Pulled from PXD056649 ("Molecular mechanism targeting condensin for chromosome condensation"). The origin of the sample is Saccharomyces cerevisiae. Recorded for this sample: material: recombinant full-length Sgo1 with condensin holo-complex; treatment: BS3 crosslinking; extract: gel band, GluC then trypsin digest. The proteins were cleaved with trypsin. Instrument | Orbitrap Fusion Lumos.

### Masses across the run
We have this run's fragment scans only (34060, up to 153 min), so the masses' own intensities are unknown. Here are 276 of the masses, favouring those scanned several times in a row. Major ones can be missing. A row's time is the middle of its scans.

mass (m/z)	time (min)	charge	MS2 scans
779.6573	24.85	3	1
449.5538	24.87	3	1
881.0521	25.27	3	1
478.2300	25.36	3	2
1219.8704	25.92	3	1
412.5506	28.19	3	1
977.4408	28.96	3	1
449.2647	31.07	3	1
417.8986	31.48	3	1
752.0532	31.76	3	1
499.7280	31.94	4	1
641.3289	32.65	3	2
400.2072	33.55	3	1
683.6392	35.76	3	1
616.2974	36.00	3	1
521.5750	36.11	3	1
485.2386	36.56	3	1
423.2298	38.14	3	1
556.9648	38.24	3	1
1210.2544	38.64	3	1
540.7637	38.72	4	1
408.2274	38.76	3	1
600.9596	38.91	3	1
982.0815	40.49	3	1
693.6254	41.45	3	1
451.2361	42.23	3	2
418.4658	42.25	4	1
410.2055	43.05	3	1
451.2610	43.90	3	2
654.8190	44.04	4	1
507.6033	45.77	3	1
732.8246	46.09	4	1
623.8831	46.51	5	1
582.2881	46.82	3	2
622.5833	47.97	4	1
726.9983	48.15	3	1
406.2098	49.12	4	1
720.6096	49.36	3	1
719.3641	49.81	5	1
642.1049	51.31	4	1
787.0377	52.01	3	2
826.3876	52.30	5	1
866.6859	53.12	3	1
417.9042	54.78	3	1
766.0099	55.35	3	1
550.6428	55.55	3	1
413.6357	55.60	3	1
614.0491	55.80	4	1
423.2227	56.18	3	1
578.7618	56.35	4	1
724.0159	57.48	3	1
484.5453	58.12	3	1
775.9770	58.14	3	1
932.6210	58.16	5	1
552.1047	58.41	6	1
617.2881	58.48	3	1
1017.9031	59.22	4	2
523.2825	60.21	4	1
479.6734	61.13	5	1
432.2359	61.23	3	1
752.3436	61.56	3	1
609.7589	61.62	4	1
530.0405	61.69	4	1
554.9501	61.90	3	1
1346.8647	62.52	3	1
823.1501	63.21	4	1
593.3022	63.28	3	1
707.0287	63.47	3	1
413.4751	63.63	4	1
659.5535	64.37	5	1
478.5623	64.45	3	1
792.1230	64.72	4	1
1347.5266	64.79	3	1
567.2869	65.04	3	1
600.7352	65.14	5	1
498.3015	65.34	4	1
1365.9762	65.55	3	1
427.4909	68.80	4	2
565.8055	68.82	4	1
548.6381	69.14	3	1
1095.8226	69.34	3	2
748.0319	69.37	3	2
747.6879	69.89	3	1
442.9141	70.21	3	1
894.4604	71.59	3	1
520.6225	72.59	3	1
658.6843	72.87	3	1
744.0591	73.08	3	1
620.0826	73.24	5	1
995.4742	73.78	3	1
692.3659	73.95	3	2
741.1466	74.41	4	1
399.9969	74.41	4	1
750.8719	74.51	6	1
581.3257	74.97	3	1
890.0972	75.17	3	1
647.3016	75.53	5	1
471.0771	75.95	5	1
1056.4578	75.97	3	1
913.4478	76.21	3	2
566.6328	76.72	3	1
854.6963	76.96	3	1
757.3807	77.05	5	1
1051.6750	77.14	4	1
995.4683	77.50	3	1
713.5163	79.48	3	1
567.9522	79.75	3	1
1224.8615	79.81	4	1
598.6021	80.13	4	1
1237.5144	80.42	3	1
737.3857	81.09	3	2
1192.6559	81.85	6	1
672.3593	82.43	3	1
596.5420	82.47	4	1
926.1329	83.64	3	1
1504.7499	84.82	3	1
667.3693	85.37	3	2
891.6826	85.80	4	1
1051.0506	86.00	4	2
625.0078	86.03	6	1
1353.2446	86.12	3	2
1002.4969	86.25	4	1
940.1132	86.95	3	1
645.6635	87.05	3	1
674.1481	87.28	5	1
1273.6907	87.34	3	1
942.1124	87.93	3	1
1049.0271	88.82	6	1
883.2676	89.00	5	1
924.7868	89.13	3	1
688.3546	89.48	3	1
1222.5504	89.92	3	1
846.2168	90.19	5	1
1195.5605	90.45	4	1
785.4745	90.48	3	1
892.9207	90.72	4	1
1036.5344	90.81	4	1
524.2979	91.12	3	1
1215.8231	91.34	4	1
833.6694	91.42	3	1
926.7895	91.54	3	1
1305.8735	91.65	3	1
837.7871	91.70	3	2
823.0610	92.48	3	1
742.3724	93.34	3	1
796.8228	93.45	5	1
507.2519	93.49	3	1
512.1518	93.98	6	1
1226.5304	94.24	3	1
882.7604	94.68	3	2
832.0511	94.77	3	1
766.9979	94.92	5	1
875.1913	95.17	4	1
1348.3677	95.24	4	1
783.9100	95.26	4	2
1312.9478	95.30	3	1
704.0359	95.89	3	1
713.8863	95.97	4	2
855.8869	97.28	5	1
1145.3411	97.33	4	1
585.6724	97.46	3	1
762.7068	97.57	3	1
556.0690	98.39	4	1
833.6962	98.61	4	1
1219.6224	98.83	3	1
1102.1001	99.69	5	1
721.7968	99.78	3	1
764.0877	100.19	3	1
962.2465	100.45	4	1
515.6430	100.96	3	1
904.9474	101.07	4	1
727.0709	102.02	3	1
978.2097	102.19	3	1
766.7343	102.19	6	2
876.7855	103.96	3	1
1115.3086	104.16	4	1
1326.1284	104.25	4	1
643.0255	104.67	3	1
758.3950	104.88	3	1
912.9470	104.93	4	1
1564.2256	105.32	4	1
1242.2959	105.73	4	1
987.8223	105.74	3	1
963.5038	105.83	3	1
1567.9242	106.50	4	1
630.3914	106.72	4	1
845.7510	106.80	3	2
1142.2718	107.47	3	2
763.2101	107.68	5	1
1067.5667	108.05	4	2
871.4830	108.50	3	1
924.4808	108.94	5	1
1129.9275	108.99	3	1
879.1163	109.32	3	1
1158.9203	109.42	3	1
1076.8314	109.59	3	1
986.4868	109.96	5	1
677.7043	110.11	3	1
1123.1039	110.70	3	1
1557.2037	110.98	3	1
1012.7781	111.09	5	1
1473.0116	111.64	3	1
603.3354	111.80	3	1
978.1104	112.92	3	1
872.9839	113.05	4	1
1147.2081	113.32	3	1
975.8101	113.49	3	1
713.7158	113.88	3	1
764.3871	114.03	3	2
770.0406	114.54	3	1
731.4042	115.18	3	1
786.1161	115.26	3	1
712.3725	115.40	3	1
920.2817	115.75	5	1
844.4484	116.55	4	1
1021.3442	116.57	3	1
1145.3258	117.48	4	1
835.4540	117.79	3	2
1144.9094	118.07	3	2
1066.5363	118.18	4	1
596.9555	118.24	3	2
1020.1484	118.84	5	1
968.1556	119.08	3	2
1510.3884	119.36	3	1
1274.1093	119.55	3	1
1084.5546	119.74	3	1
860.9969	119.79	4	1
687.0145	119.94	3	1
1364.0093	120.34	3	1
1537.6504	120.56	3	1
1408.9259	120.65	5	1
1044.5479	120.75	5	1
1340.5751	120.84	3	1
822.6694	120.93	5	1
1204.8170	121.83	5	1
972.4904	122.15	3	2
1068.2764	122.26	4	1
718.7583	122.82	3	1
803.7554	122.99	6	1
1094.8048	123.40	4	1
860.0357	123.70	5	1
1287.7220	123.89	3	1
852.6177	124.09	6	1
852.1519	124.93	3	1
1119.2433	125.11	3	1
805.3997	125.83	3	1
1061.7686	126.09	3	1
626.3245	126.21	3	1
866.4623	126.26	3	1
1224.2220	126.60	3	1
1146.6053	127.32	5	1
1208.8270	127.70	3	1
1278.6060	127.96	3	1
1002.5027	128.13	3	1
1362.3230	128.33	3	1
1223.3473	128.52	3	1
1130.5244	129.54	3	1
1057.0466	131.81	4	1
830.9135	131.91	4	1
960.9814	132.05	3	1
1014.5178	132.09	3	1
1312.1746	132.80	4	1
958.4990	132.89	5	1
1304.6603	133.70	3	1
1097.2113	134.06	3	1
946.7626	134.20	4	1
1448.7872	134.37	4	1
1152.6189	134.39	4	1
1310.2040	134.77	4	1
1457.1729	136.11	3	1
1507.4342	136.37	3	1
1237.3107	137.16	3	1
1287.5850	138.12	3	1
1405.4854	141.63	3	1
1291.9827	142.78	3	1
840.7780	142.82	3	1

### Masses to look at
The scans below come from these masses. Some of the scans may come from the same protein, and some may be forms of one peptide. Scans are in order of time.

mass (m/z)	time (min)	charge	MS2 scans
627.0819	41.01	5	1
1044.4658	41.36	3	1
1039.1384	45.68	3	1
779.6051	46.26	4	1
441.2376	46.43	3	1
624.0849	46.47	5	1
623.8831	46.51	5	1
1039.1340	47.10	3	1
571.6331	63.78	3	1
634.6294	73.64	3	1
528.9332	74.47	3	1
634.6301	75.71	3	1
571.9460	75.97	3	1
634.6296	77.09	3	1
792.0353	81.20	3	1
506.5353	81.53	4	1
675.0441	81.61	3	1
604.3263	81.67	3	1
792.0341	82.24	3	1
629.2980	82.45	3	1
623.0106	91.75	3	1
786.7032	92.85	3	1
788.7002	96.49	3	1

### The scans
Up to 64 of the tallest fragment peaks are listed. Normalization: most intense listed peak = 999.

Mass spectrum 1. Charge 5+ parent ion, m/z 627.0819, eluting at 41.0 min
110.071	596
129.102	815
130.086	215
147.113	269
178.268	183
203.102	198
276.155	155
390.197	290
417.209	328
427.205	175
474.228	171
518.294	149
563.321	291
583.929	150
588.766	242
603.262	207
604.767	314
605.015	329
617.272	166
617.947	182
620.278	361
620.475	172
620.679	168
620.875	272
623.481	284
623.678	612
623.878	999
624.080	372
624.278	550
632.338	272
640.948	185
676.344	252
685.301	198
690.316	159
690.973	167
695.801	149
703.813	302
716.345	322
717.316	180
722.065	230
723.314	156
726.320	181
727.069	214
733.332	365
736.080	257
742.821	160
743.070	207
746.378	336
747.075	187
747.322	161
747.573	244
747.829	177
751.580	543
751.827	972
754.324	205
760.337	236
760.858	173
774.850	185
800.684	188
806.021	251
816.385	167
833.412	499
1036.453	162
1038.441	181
Peak labels:
147.113 y1 +K
276.155 y2 +E
390.197 y3 +N
518.294 y4 +K
632.338 y5 +N
746.378 y6 +N
833.412 y7 +S
417.209 y7^2
588.766 y10^2 +NNN(deam)
733.332 y13^2 +TTS
717.316 y19^3
760.337 y20^3 +E
806.021 y21^3 +H
603.262 b5
716.345 b6 +I
427.205 b7^2 +H
703.813 b12^2
129.102 y1-18
130.086 y1-17
816.385 y7-17
623.481 parent-18^5
623.678 parent-17^5
203.102 internal TT
110.071 imm. H
623.878 parent-17^5 13C
624.080 parent-17^5 13C2
624.278 parent-17^5 13C3
Plausible peptides:
- KTEDEIHEDTAHLM(ox)TTSNNN(deam)SNNKNEK [leaning, 70%]
- KTEDEIHEDTAHLM(ox)TTSN(deam)NNSNNKNEK [doubtful, 15%]
- KTEDEIHEDTAHLM(ox)TTSNN(deam)NSNNKNEK [doubtful, 10%]
Same sequence; the site is what is uncertain.
Source protein: Shugoshin (SGO1, Q08490)

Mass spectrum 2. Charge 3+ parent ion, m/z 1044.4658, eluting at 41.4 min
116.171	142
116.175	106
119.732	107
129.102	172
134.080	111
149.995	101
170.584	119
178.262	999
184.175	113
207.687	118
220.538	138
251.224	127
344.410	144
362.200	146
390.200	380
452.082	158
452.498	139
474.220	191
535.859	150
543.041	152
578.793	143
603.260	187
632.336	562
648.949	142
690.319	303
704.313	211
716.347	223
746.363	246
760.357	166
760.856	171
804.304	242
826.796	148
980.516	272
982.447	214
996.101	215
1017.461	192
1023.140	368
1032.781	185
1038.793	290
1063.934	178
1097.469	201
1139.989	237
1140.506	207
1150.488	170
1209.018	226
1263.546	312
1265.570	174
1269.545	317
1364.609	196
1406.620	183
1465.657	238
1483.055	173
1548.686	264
Peak labels:
390.200 y3 +NEK
632.336 y5 +NK
1263.546 y11
1364.609 y12 +T
1465.657 y13 +T
1139.989 y20^2
474.220 b4
603.260 b5 +E
716.347 b6 +I
982.447 b8 +HE
1097.469 b9 +D
1269.545 b11 +TA
1406.620 b12 +H
760.357 b13^2 +L
129.102 y1-18
1548.686 y14-64
1140.506 b20-18^2
1023.140 parent-64^3
1038.793 parent-17^3
760.856 b13^2 13C
Plausible peptides:
- KTEDEIHEDTAHLM(ox)TTSNNNSN(deam)NKNEK [leaning, 70%]
- KTEDEIHEDTAHLM(ox)TTSN(deam)NNSNNKNEK [doubtful, 5%]
- KTEDEIHEDTAHLM(ox)TTSNN(deam)NSNNKNEK [doubtful, 5%]
- KTEDEIHEDTAHLM(ox)TTSNNN(deam)SNNKNEK [doubtful, 5%]
Same sequence; the site is what is uncertain.
Source protein: Shugoshin (SGO1, Q08490)

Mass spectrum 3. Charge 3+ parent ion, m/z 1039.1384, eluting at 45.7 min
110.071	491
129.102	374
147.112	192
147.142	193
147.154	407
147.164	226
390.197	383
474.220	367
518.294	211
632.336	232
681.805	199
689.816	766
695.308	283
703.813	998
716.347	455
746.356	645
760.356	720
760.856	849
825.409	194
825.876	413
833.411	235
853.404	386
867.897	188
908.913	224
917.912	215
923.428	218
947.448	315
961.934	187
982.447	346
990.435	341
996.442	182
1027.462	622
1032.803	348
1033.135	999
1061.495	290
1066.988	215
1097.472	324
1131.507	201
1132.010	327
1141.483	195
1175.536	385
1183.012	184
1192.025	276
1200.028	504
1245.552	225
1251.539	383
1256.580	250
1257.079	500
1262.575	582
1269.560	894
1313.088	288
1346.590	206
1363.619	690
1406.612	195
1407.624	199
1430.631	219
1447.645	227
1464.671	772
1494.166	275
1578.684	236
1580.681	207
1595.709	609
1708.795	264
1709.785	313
Peak labels:
147.112 y1 +K
390.197 y3 +NE
518.294 y4 +K
632.336 y5 +N
833.411 y7 +SN
947.448 y8 +N
1061.495 y9 +N
1175.536 y10 +N
1262.575 y11 +S
1363.619 y12 +T
1464.671 y13 +T
1595.709 y14 +M
1708.795 y15 +L
923.428 y16^2 +H
1066.988 y19^2 +DTA
1131.507 y20^2 +E
1200.028 y21^2 +H
1256.580 y22^2 +I
474.220 b4
716.347 b6 +EI
853.404 b7 +H
982.447 b8 +E
1097.472 b9 +D
1269.560 b11 +TA
1406.612 b12 +H
703.813 b12^2
760.356 b13^2 +L
825.876 b14^2 +M
1027.462 b18^2
129.102 y1-18
1245.552 y11-17
1346.590 y12-17
1447.645 y13-17
1578.684 y14-17
1251.539 b11-18
695.308 b12-17^2
917.912 b16-18^2
961.934 b17-17^2
825.409 a7
1032.803 parent-18^3
1033.135 parent-17^3
110.071 imm. H
760.856 b13^2 13C
1132.010 y20^2 13C
1257.079 y22^2 13C
1407.624 b12 13C
1709.785 y15 13C
Plausible peptides:
- KTEDEIHEDTAHLMTTSNNNSNNKNEK isolated at M+1 [confident, 99%]
Source protein: Shugoshin (SGO1, Q08490)

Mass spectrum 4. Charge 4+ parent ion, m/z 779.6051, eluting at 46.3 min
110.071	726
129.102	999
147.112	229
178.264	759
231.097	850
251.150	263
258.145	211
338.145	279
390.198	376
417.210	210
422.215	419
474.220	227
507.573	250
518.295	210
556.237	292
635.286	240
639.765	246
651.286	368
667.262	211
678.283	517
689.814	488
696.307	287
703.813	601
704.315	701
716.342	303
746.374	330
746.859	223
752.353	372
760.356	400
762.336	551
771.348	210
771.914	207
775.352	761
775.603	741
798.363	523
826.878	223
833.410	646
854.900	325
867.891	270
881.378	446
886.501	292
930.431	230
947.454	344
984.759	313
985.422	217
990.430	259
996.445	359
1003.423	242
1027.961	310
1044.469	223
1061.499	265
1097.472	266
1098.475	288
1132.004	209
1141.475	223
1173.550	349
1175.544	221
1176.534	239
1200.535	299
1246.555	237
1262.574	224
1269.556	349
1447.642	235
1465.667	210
Peak labels:
147.112 y1 +K
390.198 y3 +NE
518.295 y4 +K
746.374 y6 +NN
833.410 y7 +S
417.210 y7^2
947.454 y8 +N
1061.499 y9 +N
1175.544 y10 +N
1262.574 y11 +S
798.363 y14^2 +MTT
854.900 y15^2 +L
689.814 y24^4
474.220 b4
716.342 b6 +EI
1097.472 b9 +HED
1269.556 b11 +TA
635.286 b11^2
703.813 b12^2 +H
760.356 b13^2 +L
129.102 y1-18
258.145 y2-18
930.431 y8-17
1044.469 y9-17
1447.642 y13-17
867.891 b15-17^2
110.071 imm. H
704.315 b12^2 13C
1098.475 b9 13C
Plausible peptides:
- KTEDEIHEDTAHLMTTSNNNSNNKNEK isolated at M+1 [confident, 98%]
Source protein: Shugoshin (SGO1, Q08490)

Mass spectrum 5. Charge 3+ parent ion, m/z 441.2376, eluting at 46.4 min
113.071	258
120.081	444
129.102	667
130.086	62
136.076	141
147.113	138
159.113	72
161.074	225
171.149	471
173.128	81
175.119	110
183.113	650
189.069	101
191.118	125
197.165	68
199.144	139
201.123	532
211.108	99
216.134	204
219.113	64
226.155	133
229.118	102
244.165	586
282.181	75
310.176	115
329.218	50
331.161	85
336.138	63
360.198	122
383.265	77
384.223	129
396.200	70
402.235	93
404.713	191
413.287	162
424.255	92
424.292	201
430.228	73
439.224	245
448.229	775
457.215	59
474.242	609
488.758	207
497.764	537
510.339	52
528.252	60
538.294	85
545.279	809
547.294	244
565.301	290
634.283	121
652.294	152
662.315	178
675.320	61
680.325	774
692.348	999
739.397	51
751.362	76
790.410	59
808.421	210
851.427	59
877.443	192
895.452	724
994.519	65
Peak labels:
147.113 y1 +K
244.165 y2 +P
402.235 y4 +GT
565.301 y5 +Y
680.325 y6 +D
808.421 y7 +K
404.713 y7^2
895.452 y8 +S
448.229 y8^2
994.519 y9 +V
497.764 y9^2
547.294 y10^2 +V
229.118 b2 +EV
129.102 y1-18
130.086 y1-17
226.155 y2-18
384.223 y4-18
662.315 y6-18
790.410 y7-18
396.200 y7-17^2
877.443 y8-18
439.224 y8-18^2
488.758 y9-18^2
538.294 y10-18^2
211.108 b2-18
310.176 b3-18
739.397 b7-18
201.123 a2
171.149 internal VV-28
199.144 internal VV
216.134 internal SK
331.161 internal SKD
430.228 internal VSKD
136.076 imm. Y
Plausible peptides:
- EVVVSKDYGTPK [confident, 99%]
Source protein: Shugoshin (SGO1, Q08490)

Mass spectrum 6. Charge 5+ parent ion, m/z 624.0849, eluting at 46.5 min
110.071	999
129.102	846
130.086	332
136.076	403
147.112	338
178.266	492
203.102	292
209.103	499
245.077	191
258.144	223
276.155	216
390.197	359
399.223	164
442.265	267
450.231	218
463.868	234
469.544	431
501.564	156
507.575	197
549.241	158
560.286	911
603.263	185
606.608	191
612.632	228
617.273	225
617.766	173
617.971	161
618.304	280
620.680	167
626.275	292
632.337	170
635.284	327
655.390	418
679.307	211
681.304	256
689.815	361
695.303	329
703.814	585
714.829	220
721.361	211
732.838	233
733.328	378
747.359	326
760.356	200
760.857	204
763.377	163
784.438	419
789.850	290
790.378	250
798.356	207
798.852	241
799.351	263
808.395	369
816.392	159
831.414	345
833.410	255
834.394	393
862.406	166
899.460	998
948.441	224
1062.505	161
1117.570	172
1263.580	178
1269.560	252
Peak labels:
147.112 y1 +K
276.155 y2 +E
390.197 y3 +N
632.337 y5 +NK
747.359 y6 +N(deam)
834.394 y7 +S
948.441 y8 +N
733.328 y13^2
798.852 y14^2 +M
603.263 b5
549.241 b9^2
1269.560 b11 +TA
635.284 b11^2
703.814 b12^2 +H
469.544 b12^3
760.356 b13^2 +L
129.102 y1-18
130.086 y1-17
258.144 y2-18
816.392 y7-18
789.850 y14-18^2
626.275 b11-18^2
695.303 b12-17^2
110.071 imm. H
760.857 b13^2 13C
799.351 y14^2 13C
Plausible peptides:
- KTEDEIHEDTAHLMTTSNNNSN(deam)NKNEK isolated at M+1 [leaning, 70%]
- KTEDEIHEDTAHLMTTSNNN(deam)SNNKNEK isolated at M+1 [doubtful, 10%]
Source protein: Shugoshin (SGO1, Q08490), if the peptide is right

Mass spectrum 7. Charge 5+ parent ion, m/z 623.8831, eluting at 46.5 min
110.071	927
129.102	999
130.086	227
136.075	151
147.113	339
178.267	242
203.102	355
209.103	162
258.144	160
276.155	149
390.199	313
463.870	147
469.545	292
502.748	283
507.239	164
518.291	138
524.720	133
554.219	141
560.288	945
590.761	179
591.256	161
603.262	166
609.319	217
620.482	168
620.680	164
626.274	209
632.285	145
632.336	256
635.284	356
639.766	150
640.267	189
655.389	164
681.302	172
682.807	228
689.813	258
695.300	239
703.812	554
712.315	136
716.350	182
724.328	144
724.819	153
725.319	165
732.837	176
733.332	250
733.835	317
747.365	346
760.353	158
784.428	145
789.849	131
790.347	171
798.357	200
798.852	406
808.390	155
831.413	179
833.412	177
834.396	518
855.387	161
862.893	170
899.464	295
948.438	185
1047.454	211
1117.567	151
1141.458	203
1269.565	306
Peak labels:
147.113 y1 +K
276.155 y2 +E
390.199 y3 +N
518.291 y4 +K
632.336 y5 +N
747.365 y6 +N(deam)
834.396 y7 +S
948.438 y8 +N
632.285 y11^2 +SNN
682.807 y12^2 +T
733.332 y13^2 +T
798.852 y14^2 +M
855.387 y15^2 +L
603.262 b5
716.350 b6 +I
1269.565 b11
635.284 b11^2
703.812 b12^2 +H
469.545 b12^3
760.353 b13^2 +L
507.239 b13^3
790.347 b21^3
129.102 y1-18
130.086 y1-17
258.144 y2-18
724.328 y13-18^2
724.819 y13-17^2
789.849 y14-18^2
590.761 b10-18^2
591.256 b10-17^2
626.274 b11-18^2
695.300 b12-17^2
620.482 parent-17^5
203.102 internal TT
209.103 internal AH
110.071 imm. H
620.680 parent-17^5 13C
725.319 y13-17^2 13C
733.835 y13^2 13C
Plausible peptides:
- KTEDEIHEDTAHLMTTSNNNSN(deam)NKNEK [leaning, 75%]
- KTEDEIHEDTAHLMTTSNNN(deam)SNNKNEK [doubtful, 10%]
- KTEDEIHEDTAHLMTTSNNNSNN(deam)KNEK [doubtful, 10%]
Same sequence; the site is what is uncertain.
Source protein: Shugoshin (SGO1, Q08490)

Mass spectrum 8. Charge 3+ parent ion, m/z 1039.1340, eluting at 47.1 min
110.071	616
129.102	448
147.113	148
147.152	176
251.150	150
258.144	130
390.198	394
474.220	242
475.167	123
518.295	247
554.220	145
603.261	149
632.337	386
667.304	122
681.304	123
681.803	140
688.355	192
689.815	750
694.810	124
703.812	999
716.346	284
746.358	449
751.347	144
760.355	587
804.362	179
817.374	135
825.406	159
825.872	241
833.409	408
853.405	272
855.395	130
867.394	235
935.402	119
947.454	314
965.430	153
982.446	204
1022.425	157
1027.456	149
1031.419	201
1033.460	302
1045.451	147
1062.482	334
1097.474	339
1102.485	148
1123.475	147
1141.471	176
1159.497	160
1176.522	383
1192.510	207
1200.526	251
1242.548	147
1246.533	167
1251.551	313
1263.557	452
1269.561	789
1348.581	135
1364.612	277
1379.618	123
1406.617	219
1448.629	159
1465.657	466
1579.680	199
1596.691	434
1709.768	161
Peak labels:
147.113 y1 +K
390.198 y3 +NE
518.295 y4 +K
632.337 y5 +N
833.409 y7 +SN
947.454 y8 +N
1062.482 y9 +N(deam)
1176.522 y10 +N
1263.557 y11 +S
1364.612 y12 +T
1465.657 y13 +T
1596.691 y14 +M
1709.768 y15 +L
855.395 y15^2
1200.526 y21^2
474.220 b4
603.261 b5 +E
716.346 b6 +I
853.405 b7 +H
982.446 b8 +E
1097.474 b9 +D
1269.561 b11 +TA
1406.617 b12 +H
703.812 b12^2
760.355 b13^2 +L
825.872 b14^2 +M
1027.456 b18^2
129.102 y1-18
258.144 y2-18
1045.451 y9-17
1159.497 y10-17
1246.533 y11-17
1448.629 y13-17
1123.475 y20-17^2
965.430 b8-17
1251.551 b11-18
694.810 b12-18^2
751.347 b13-18^2
867.394 b15-18^2
688.355 a6
825.406 a7
1033.460 parent-17^3
251.150 internal IH
475.167 internal TEDE
110.071 imm. H
Plausible peptides:
- KTEDEIHEDTAHLMTTSNN(deam)NSNNKNEK [tentative, 45%]
- KTEDEIHEDTAHLMTTSNNN(deam)SNNKNEK [tentative, 40%]
- KTEDEIHEDTAHLMTTSNNNSN(deam)NKNEK [doubtful, 10%]
Same sequence; the site is what is uncertain.
Source protein: Shugoshin (SGO1, Q08490)

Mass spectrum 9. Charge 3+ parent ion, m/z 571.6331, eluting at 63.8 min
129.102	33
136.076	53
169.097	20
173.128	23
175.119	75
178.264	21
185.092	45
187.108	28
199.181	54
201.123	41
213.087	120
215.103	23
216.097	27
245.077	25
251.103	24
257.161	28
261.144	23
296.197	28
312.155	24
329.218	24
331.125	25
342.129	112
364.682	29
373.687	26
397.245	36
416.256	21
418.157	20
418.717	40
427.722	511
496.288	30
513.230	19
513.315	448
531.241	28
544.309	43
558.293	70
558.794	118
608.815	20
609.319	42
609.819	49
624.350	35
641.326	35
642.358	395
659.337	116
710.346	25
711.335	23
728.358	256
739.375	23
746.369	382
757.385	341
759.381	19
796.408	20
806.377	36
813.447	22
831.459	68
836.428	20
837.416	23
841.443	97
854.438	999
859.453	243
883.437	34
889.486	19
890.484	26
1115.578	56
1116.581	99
Peak labels:
175.119 y1 +R
513.315 y4 +PQL
257.161 y4^2
642.358 y5 +E
757.385 y6 +D
854.438 y7 +P
427.722 y7^2
329.218 b3 +KSL
544.309 b5 +SQ
659.337 b6 +D
746.369 b7 +S
373.687 b7^2
859.453 b8 +I
496.288 y4-17
624.350 y5-18
739.375 y6-18
836.428 y7-18
837.416 y7-17
418.717 y7-18^2
641.326 b6-18
728.358 b7-18
364.682 b7-18^2
841.443 b8-18
831.459 a8
173.128 internal SL-28
185.092 internal PD-28
201.123 internal SL
213.087 internal PD
216.097 internal SQ
245.077 internal DE
331.125 internal SQD
342.129 internal PDE
418.157 internal SQDS
Plausible peptides:
- KSLSQDSIPDEPQLR [confident, 99%]
Source protein: Shugoshin (SGO1, Q08490)

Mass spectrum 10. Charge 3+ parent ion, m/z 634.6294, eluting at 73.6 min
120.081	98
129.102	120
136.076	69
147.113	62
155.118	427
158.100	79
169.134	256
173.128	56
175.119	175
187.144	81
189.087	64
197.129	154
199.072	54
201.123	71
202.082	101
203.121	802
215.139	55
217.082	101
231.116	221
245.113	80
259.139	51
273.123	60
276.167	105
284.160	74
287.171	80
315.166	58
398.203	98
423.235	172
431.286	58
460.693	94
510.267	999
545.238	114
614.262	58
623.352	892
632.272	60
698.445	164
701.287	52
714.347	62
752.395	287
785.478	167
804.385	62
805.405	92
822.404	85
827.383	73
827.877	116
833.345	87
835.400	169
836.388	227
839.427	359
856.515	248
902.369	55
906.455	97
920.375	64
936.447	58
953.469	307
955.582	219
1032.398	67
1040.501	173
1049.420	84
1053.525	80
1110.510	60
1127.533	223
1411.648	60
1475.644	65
Peak labels:
175.119 y1 +R
276.167 y2 +T
423.235 y3 +F
510.267 y4 +S
623.352 y5 +I
752.395 y6 +E
839.427 y7 +S
953.469 y8 +N
1040.501 y9 +S
1127.533 y10 +S
1475.644 y13 +SNM(ox)
836.388 y15^2 +PV
231.116 b2 +VM
259.139 y2-17
822.404 y7-17
936.447 y8-17
1110.510 y10-17
1411.648 y13-64
804.385 y15-64^2
827.383 y15-18^2
827.877 y15-17^2
203.121 a2
169.134 internal PV-28
173.128 internal IS-28
189.087 internal SE-28
197.129 internal PV
199.072 internal SE-18
201.123 internal IS
202.082 internal SN
217.082 internal SE
284.160 internal PVS
398.203 internal PVSN
545.238 internal PVSNM(ox)
632.272 internal PVSNM(ox)S
120.081 imm. F
Plausible peptides:
- VMPVSNM(ox)SSNSEISFTR [confident, 99%]
Source protein: Shugoshin (SGO1, Q08490)

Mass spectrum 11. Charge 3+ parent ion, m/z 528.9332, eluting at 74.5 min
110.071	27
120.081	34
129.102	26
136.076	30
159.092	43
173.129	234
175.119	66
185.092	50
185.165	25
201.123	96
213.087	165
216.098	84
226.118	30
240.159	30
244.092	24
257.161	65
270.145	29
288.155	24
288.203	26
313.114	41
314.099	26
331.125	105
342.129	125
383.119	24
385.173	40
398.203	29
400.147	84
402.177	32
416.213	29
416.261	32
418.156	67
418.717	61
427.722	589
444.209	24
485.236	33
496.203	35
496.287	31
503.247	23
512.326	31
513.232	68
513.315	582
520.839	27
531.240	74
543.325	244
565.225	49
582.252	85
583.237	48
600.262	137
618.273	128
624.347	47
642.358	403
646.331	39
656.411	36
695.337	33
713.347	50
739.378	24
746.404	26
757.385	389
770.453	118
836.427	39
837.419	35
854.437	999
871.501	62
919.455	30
Relative to scan 9, the neutral mass is about 128.10 Da lighter. Shared peaks include scan 9's y1, y4, y4^2, y5, y6, y7 and y7^2. Shifted by that mass: scan 9's b3 to 201.123 (b2 here), b5 to 416.213 (b4 here), b6 to 531.240 (b5 here), b7 to 618.273 (b6 here).
Peak labels:
175.119 y1 +R
288.203 y2 +L
416.261 y3 +Q
513.315 y4 +P
257.161 y4^2
642.358 y5 +E
757.385 y6 +D
854.437 y7 +P
427.722 y7^2
201.123 b2 +SL
288.155 b3 +S
416.213 b4 +Q
531.240 b5 +D
618.273 b6 +S
496.287 y4-17
624.347 y5-18
739.378 y6-18
836.427 y7-18
418.717 y7-18^2
270.145 b3-18
398.203 b4-18
513.232 b5-18
600.262 b6-18
713.347 b7-18
173.129 a2
503.247 a5
185.092 internal PD-28
213.087 internal PD
216.098 internal SQ
226.118 internal PQ
244.092 internal QD
313.114 internal SQD-18
331.125 internal SQD
342.129 internal PDE
418.156 internal SQDS
444.209 internal LSQD
Plausible peptides:
- SLSQDSIPDEPQLR [confident, 99%]
Source protein: Shugoshin (SGO1, Q08490)

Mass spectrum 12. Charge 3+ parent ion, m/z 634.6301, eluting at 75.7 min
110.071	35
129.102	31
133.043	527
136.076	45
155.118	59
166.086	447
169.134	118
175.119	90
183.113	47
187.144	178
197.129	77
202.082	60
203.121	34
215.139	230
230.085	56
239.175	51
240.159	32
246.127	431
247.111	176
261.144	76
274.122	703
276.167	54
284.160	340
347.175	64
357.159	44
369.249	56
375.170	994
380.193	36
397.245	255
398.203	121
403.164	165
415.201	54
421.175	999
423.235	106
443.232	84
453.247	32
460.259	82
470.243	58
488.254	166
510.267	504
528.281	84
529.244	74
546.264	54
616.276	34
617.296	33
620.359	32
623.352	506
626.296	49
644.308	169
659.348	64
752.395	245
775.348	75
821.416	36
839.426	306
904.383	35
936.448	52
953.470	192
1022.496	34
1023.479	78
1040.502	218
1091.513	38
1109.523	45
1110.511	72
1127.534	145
The same precursor as scan 10, but 2 min later. A modification may sit on another residue here, which would move the fragments between the two sites. Recurring here: scan 10's y3, y4, y5, y6, y7, y8, y9 and y10.
Peak labels:
175.119 y1 +R
276.167 y2 +T
423.235 y3 +F
510.267 y4 +S
623.352 y5 +I
752.395 y6 +E
839.426 y7 +S
953.470 y8 +N
1040.502 y9 +S
1127.534 y10 +S
247.111 b2 +VM(ox)
443.232 b4 +PV
644.308 b6 +SN
775.348 b7 +M
821.416 y7-18
936.448 y8-17
1022.496 y9-18
1023.479 y9-17
1109.523 y10-18
1110.511 y10-17
183.113 b2-64
626.296 b6-18
284.160 internal PVS
398.203 internal PVSN
529.244 internal PVSNM
616.276 internal PVSNMS
Plausible peptides:
- VM(ox)PVSNMSSNSEISFTR [confident, 99%]
Source protein: Shugoshin (SGO1, Q08490)

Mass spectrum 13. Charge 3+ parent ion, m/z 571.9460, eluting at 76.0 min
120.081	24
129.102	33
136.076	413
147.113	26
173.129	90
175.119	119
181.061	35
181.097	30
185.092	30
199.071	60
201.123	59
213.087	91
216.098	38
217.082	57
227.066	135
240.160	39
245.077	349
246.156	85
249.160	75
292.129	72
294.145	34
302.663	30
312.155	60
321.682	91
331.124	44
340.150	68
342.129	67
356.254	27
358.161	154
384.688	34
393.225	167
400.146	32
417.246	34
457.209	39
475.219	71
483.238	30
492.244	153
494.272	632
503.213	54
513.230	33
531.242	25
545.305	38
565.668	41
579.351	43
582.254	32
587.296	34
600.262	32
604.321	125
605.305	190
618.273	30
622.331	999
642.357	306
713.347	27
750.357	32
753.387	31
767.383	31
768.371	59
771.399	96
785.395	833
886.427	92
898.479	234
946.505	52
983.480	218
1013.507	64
Relative to scan 11, the neutral mass is about 129.04 Da heavier. Shared peaks include that scan's b2, b5 and b6. Shifted by that mass, divided by the ion's charge: scan 11's y2 to 417.246 (y3 here), y3 to 545.305 (y4 here), y4 to 642.357 (y5 here), y4^2 to 321.682 (y5^2 here), y5 to 771.399 (y6 here).
Peak labels:
417.246 y3 +LRE
545.305 y4 +Q
642.357 y5 +P
321.682 y5^2
771.399 y6 +E
886.427 y7 +D
983.480 y8 +P
492.244 y8^2
201.123 b2 +SL
531.242 b5 +SQD
618.273 b6 +S
753.387 y6-18
483.238 y8-18^2
513.230 b5-18
600.262 b6-18
713.347 b7-18
173.129 a2
Plausible peptides:
- SLSQDSIPDEPQLRE [confident, 99%]
Source protein: Shugoshin (SGO1, Q08490)

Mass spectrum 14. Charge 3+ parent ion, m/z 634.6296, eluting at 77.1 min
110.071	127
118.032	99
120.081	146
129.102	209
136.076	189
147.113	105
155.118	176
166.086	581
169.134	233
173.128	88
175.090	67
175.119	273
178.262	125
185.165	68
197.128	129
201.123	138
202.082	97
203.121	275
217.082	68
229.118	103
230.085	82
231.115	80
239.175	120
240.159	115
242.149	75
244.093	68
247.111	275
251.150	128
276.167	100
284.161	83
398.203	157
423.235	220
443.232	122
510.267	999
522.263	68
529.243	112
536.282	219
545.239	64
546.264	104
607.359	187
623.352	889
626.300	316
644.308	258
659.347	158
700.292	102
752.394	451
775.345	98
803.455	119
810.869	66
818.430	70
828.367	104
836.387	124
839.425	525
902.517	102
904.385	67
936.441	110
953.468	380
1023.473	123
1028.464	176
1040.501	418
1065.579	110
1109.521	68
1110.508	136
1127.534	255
Same precursor as scan 10, but 3 min later. A modification may sit on another residue here, which would move the fragments between the two sites. Shared peaks include that scan's y3, y4, y5, y6, y7, y8, y9 and y10.
Peak labels:
175.119 y1 +R
276.167 y2 +T
423.235 y3 +F
510.267 y4 +S
623.352 y5 +I
752.394 y6 +E
839.425 y7 +S
953.468 y8 +N
1040.501 y9 +S
1127.534 y10 +S
247.111 b2 +VM(ox)
443.232 b4 +PV
644.308 b6 +SN
775.345 b7 +M
936.441 y8-17
1023.473 y9-17
1109.521 y10-18
1110.508 y10-17
626.300 b6-18
169.134 internal PV-28
173.128 internal IS-28
197.128 internal PV
201.123 internal IS
202.082 internal SN
217.082 internal SE
284.161 internal PVS
398.203 internal PVSN
529.243 internal PVSNM
120.081 imm. F
Plausible peptides:
- VM(ox)PVSNMSSNSEISFTR [confident, 98%]
Source protein: Shugoshin (SGO1, Q08490)

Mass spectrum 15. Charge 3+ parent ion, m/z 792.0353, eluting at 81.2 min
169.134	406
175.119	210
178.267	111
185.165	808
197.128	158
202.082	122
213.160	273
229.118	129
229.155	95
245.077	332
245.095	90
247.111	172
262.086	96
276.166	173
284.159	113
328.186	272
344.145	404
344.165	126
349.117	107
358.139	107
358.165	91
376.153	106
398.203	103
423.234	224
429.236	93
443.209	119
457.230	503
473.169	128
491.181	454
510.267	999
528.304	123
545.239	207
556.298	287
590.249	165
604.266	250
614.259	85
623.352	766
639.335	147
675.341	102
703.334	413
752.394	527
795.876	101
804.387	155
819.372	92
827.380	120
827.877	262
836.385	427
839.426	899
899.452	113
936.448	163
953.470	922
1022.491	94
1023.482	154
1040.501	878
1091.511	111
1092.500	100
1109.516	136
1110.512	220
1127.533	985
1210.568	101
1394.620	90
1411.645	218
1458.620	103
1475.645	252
Compared with scan 12, the neutral mass is about 472.22 Da heavier. The peaks in common include scan 12's y3, y4, y5, y6, y7, y8, y9 and y10.
Peak labels:
175.119 y1 +R
276.166 y2 +T
423.234 y3 +F
510.267 y4 +S
623.352 y5 +I
752.394 y6 +E
839.426 y7 +S
953.470 y8 +N
1040.501 y9 +S
1127.533 y10 +S
1475.645 y13 +SNM(ox)
836.385 y15^2 +PV
213.160 b2 +VI
328.186 b3 +D
457.230 b4 +E
556.298 b5 +V
703.334 b6 +M(ox)
899.452 b8 +PV
936.448 y8-17
1022.491 y9-18
1023.482 y9-17
1109.516 y10-18
1110.512 y10-17
1210.568 y11-64
1411.645 y13-64
1458.620 y13-17
804.387 y15-64^2
827.380 y15-18^2
827.877 y15-17^2
639.335 b6-64
185.165 a2
429.236 a4
528.304 a5
675.341 a6
169.134 internal PV-28
197.128 internal PV
202.082 internal SN
229.118 internal ID
245.077 internal DE
245.095 internal M(ox)P
247.111 internal VM(ox)
262.086 internal NM(ox)
284.159 internal PVS
344.145 internal DEV
344.165 internal VM(ox)P
349.117 internal SNM(ox)
376.153 internal EVM(ox)
398.203 internal PVSN
491.181 internal DEVM(ox)
545.239 internal PVSNM(ox)
Plausible peptides:
- VIDEVM(ox)PVSNM(ox)SSNSEISFTR [confident, 99%]
Source protein: Shugoshin (SGO1, Q08490)

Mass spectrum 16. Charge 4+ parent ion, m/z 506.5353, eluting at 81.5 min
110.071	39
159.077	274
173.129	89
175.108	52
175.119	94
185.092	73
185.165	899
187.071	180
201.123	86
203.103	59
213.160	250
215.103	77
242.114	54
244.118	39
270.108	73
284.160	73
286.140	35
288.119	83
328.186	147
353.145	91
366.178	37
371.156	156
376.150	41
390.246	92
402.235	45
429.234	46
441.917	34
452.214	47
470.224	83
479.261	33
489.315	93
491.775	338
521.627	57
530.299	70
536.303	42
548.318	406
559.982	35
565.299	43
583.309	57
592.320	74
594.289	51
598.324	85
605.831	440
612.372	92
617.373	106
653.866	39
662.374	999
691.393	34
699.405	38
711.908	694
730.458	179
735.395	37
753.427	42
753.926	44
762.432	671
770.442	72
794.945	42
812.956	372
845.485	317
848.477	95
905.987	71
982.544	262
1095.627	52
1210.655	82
Peak labels:
175.119 y1 +R
390.246 y3 +SK
489.315 y4 +V
617.373 y5 +Q
730.458 y6 +L
845.485 y7 +D
982.544 y8 +H
491.775 y8^2
1095.627 y9 +I
548.318 y9^2
1210.655 y10 +D
605.831 y10^2
662.374 y11^2 +I
441.917 y11^3
711.908 y12^2 +V
762.432 y13^2 +T
812.956 y14^2 +T
848.477 y15^2 +A
905.987 y16^2 +D
213.160 b2 +LV
328.186 b3 +D
653.866 y11-17^2
753.427 y13-18^2
583.309 b6-18
185.165 a2
159.077 internal DA-28
173.129 internal TV-28
175.108 internal TT-28
185.092 internal TT-18
187.071 internal DA
201.123 internal TV
203.103 internal TT
215.103 internal VD
270.108 internal DAT-18
286.140 internal VDA
288.119 internal DAT
366.178 internal DIH
429.234 internal TVID
479.261 internal IDIH
110.071 imm. H
753.926 y13-18^2 13C
Plausible peptides:
- LVDATTVIDIHDLQVSKR [confident, 99%]
Source protein: Shugoshin (SGO1, Q08490)

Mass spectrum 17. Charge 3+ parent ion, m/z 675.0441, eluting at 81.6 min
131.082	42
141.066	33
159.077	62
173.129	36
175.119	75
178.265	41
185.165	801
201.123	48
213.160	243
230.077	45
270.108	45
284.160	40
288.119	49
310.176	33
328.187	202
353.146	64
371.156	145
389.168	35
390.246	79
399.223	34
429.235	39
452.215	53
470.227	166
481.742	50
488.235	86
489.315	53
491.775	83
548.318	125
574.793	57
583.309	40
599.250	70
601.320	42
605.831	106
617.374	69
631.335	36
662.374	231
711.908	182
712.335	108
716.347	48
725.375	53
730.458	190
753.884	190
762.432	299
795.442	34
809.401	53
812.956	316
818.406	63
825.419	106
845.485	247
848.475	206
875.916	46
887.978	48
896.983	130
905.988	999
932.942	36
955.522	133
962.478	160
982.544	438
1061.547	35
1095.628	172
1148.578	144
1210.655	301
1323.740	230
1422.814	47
The same neutral mass as scan 16, in a different charge state and at about the same time. The peaks in common include that scan's y10, y10^2, y11^2, y12^2, y13^2, y14^2, y15^2 and y16^2.
Peak labels:
175.119 y1 +R
390.246 y3 +SK
489.315 y4 +V
617.374 y5 +Q
730.458 y6 +L
845.485 y7 +D
982.544 y8 +H
491.775 y8^2
1095.628 y9 +I
548.318 y9^2
1210.655 y10 +D
605.831 y10^2
1323.740 y11 +I
662.374 y11^2
1422.814 y12 +V
711.908 y12^2
762.432 y13^2 +T
812.956 y14^2 +T
848.475 y15^2 +A
905.988 y16^2 +D
955.522 y17^2 +V
213.160 b2 +LV
328.187 b3 +D
399.223 b4 +A
601.320 b6 +TT
896.983 y16-18^2
310.176 b3-18
583.309 b6-18
185.165 a2
173.129 internal TV-28
201.123 internal TV
270.108 internal DAT-18
288.119 internal DAT
389.168 internal DATT
429.235 internal TVID
Plausible peptides:
- LVDATTVIDIHDLQVSKR [confident, 99%]
Source protein: Shugoshin (SGO1, Q08490)
Likely co-fragmented peptide: GTNDEGTSISVHLIEC(cam)YK (3+, m/z 674.99): b2 159.077, y4 599.250, y5 712.335, y6 825.419, y7 962.478, y8 1061.547, y9 1148.578

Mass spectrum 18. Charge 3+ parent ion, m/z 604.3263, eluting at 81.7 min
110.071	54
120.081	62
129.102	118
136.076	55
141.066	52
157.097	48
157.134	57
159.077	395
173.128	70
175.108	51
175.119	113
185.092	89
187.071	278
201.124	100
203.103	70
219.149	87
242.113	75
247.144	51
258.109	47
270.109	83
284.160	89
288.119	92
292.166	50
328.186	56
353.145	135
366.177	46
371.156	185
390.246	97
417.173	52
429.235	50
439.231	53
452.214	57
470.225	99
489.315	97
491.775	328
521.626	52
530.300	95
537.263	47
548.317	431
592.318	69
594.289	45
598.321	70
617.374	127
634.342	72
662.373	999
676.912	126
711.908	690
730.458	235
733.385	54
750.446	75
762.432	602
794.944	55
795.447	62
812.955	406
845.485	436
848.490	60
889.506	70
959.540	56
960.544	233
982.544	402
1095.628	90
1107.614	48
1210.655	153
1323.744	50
Relative to scan 17, the neutral mass is about 212.15 Da lighter. The peaks in common include that scan's y9, y9^2, y10, y11, y11^2, y12^2, y13^2 and y14^2. Shifted by that mass: that scan's b4 to 187.071 (b2 here).
Peak labels:
175.119 y1 +R
390.246 y3 +SK
489.315 y4 +V
617.374 y5 +Q
730.458 y6 +L
845.485 y7 +D
982.544 y8 +H
491.775 y8^2
1095.628 y9 +I
548.317 y9^2
1210.655 y10 +D
1323.744 y11 +I
662.373 y11^2
711.908 y12^2 +V
762.432 y13^2 +T
812.955 y14^2 +T
187.071 b2 +DA
288.119 b3 +T
270.109 b3-18
371.156 b4-18
470.225 b5-18
159.077 a2
598.321 parent-18^3
173.128 internal TV-28
175.108 internal TT-28
185.092 internal TT-18
201.124 internal TV
203.103 internal TT
328.186 internal VID
366.177 internal DIH
429.235 internal TVID
110.071 imm. H
Plausible peptides:
- DATTVIDIHDLQVSKR [confident, 99%]
Source protein: Shugoshin (SGO1, Q08490)

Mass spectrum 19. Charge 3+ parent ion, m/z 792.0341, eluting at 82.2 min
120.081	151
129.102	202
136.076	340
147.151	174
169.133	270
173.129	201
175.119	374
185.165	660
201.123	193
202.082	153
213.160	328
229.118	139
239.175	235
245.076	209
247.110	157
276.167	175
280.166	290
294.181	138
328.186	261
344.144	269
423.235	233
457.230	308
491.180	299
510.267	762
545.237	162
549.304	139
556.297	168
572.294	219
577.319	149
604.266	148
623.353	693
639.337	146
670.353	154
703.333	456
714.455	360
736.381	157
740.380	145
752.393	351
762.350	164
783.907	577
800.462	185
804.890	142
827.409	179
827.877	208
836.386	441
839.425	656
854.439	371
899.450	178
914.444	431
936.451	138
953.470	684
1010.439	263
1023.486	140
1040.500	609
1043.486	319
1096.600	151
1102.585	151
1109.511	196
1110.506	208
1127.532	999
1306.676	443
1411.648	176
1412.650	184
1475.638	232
The same precursor as scan 15. Shared peaks include scan 15's y5, y6, y7, y8, y9, y10, y13 and y15^2.
Peak labels:
175.119 y1 +R
276.167 y2 +T
423.235 y3 +F
510.267 y4 +S
623.353 y5 +I
752.393 y6 +E
839.425 y7 +S
953.470 y8 +N
1040.500 y9 +S
1127.532 y10 +S
1475.638 y13 +SNM(ox)
836.386 y15^2 +PV
213.160 b2 +VI
328.186 b3 +D
457.230 b4 +E
556.297 b5 +V
703.333 b6 +M(ox)
899.450 b8 +PV
936.451 y8-17
1110.506 y10-17
1411.648 y13-64
827.877 y15-17^2
639.337 b6-64
185.165 a2
173.129 internal IS-28
201.123 internal IS
202.082 internal SN
229.118 internal ID
245.076 internal DE
247.110 internal VM(ox)
344.144 internal DEV
491.180 internal DEVM(ox)
545.237 internal PVSNM(ox)
120.081 imm. F
1412.650 y13-64 13C
Plausible peptides:
- VIDEVM(ox)PVSNM(ox)SSNSEISFTR [confident, 99%]
Source protein: Shugoshin (SGO1, Q08490)

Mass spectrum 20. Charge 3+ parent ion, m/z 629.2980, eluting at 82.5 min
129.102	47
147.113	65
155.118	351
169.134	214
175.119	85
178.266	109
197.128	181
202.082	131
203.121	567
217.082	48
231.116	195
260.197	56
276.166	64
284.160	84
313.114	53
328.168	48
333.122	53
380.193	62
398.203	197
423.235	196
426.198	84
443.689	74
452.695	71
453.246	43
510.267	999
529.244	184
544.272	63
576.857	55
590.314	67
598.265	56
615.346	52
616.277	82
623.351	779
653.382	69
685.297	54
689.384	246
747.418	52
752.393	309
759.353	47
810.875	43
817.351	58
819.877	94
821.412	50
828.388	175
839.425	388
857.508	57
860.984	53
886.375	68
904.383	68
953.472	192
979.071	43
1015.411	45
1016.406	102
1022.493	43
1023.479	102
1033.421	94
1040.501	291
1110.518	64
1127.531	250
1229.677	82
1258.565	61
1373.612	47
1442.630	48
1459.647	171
Relative to scan 10, this peptide measures about 15.99 Da lighter. The peaks in common include scan 10's y3, y4, y5, y6, y7, y8, y9 and y10. Shifted by that mass, divided by the ion's charge: that scan's y13 to 1459.647, y15^2 to 828.388.
Peak labels:
175.119 y1 +R
276.166 y2 +T
423.235 y3 +F
510.267 y4 +S
623.351 y5 +I
752.393 y6 +E
839.425 y7 +S
953.472 y8 +N
1040.501 y9 +S
1127.531 y10 +S
1258.565 y11 +M
1459.647 y13 +SN
828.388 y15^2 +PV
231.116 b2 +VM
328.168 b3 +P
759.353 b7
821.412 y7-18
1022.493 y9-18
1023.479 y9-17
1442.630 y13-17
819.877 y15-17^2
203.121 a2
169.134 internal PV-28
197.128 internal PV
202.082 internal SN
217.082 internal SE
284.160 internal PVS
333.122 internal SNM
398.203 internal PVSN
529.244 internal PVSNM
616.277 internal PVSNMS
Plausible peptides:
- VMPVSNMSSNSEISFTR [confident, 99%]
Source protein: Shugoshin (SGO1, Q08490)

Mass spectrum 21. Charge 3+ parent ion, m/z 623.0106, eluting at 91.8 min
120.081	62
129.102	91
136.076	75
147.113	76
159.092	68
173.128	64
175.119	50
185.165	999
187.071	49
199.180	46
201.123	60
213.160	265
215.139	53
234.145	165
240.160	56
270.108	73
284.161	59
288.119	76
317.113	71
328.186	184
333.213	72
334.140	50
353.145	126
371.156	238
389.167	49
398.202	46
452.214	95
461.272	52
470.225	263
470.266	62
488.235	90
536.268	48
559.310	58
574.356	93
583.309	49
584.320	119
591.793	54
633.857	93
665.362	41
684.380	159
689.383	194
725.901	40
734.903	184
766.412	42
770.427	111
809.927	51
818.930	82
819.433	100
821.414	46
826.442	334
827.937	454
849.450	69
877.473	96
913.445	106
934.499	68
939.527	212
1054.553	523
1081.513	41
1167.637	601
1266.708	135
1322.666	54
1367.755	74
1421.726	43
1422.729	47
Compared with scan 17, this peptide measures about 156.10 Da lighter. Shared peaks include that scan's b2 and b3. Shifted by that mass: scan 17's y3 to 234.145 (y2 here), y4 to 333.213 (y3 here), y5 to 461.272 (y4 here), y6 to 574.356 (y5 here), y7 to 689.383 (y6 here).
Peak labels:
147.113 y1 +K
234.145 y2 +S
333.213 y3 +V
461.272 y4 +Q
574.356 y5 +L
689.383 y6 +D
826.442 y7 +H
939.527 y8 +I
470.266 y8^2
1054.553 y9 +D
1167.637 y10 +I
584.320 y10^2
1266.708 y11 +V
633.857 y11^2
1367.755 y12 +T
684.380 y12^2
734.903 y13^2 +T
770.427 y14^2 +A
827.937 y15^2 +D
877.473 y16^2 +V
213.160 b2 +LV
328.186 b3 +D
129.102 y1-18
725.901 y13-18^2
818.930 y15-18^2
583.309 b6-18
185.165 a2
173.128 internal TV-28
187.071 internal DA
201.123 internal TV
270.108 internal DAT-18
288.119 internal DAT
389.167 internal DATT
819.433 y15-18^2 13C
Plausible peptides:
- LVDATTVIDIHDLQVSK [confident, 99%]
Source protein: Shugoshin (SGO1, Q08490)

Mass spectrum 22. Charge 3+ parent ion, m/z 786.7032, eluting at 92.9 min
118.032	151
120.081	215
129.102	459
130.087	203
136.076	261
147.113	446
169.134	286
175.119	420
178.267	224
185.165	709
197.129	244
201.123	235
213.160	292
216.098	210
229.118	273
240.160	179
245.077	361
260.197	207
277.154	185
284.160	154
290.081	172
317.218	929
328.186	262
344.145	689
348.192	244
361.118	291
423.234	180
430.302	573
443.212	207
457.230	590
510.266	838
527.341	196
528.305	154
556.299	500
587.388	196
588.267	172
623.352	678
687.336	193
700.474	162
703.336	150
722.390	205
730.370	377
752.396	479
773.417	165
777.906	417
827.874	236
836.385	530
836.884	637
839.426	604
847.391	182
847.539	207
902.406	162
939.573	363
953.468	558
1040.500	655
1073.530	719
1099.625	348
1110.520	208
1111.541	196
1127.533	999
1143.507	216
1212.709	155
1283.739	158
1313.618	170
Compared with scan 19, this peptide measures about 15.99 Da lighter. Recurring here: that scan's y4, y5, y6, y7, y8, y9, y10 and y15^2. Moved by the same mass: that scan's b6 to 687.336.
Peak labels:
175.119 y1 +R
423.234 y3 +FT
510.266 y4 +S
623.352 y5 +I
752.396 y6 +E
839.426 y7 +S
953.468 y8 +N
1040.500 y9 +S
1127.533 y10 +S
836.385 y15^2
213.160 b2 +VI
328.186 b3 +D
457.230 b4 +E
556.299 b5 +V
687.336 b6 +M
827.874 y15-17^2
185.165 a2
528.305 a5
169.134 internal PV-28
197.129 internal PV
201.123 internal IS
229.118 internal ID
245.077 internal DE
284.160 internal PVS
344.145 internal DEV
348.192 internal ISF
120.081 imm. F
836.884 y15^2 13C
Plausible peptides:
- VIDEVMPVSNM(ox)SSNSEISFTR [fairly confident, 95%]
Source protein: Shugoshin (SGO1, Q08490)

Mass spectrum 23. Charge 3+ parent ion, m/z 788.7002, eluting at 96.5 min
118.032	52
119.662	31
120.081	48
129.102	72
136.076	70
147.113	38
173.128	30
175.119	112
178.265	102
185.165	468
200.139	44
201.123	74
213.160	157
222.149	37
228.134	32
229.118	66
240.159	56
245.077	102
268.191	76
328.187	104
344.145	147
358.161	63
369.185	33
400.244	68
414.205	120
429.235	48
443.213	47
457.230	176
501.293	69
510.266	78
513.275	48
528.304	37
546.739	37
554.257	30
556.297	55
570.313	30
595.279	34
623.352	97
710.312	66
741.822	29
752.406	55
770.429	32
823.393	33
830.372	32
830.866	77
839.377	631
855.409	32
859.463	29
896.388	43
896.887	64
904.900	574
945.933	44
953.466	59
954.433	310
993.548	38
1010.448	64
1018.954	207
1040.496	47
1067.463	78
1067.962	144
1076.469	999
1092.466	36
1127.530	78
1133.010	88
Peak labels: nothing assigned
Plausible peptides: none found

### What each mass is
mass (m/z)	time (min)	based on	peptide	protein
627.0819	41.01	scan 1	KTEDEIHEDTAHLM(ox)TTSNNN(deam)SNNKNEK (site uncertain)	SGO1
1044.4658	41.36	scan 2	KTEDEIHEDTAHLM(ox)TTSNNNSN(deam)NKNEK (site uncertain)	SGO1
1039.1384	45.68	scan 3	KTEDEIHEDTAHLMTTSNNNSNNKNEK isolated at M+1	SGO1
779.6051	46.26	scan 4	KTEDEIHEDTAHLMTTSNNNSNNKNEK isolated at M+1	SGO1
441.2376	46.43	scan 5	EVVVSKDYGTPK	SGO1
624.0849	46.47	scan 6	KTEDEIHEDTAHLMTTSNNNSN(deam)NKNEK isolated at M+1 (uncertain)	SGO1, if the peptide is right
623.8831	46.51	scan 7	KTEDEIHEDTAHLMTTSNNNSN(deam)NKNEK (site uncertain)	SGO1
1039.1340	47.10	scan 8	KTEDEIHEDTAHLMTTSNN(deam)NSNNKNEK (site uncertain)	SGO1
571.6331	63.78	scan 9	KSLSQDSIPDEPQLR	SGO1
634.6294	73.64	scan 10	VMPVSNM(ox)SSNSEISFTR	SGO1
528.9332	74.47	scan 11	SLSQDSIPDEPQLR	SGO1
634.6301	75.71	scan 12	VM(ox)PVSNMSSNSEISFTR	SGO1
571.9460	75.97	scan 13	SLSQDSIPDEPQLRE	SGO1
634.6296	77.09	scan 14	VM(ox)PVSNMSSNSEISFTR	SGO1
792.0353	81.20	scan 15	VIDEVM(ox)PVSNM(ox)SSNSEISFTR	SGO1
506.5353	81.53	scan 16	LVDATTVIDIHDLQVSKR	SGO1
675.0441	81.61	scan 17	LVDATTVIDIHDLQVSKR	SGO1
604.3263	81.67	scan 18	DATTVIDIHDLQVSKR	SGO1
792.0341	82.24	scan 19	VIDEVM(ox)PVSNM(ox)SSNSEISFTR	SGO1
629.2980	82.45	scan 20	VMPVSNMSSNSEISFTR	SGO1
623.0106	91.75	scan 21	LVDATTVIDIHDLQVSK	SGO1
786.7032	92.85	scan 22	VIDEVMPVSNM(ox)SSNSEISFTR	SGO1
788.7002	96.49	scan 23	no label	-

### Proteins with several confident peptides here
- Scans 1, 2, 3, 4, 5, 7, 8, 9, 10, 11, 12, 13, 14, 15, 16, 17, 18, 19, 20, 21 and 22: 10 peptides of Shugoshin (SGO1, Q08490). These scans cover residues 347-367, 394-411, 420-446 and 449-475 of its 590 residues. Scan 6 may belong here too.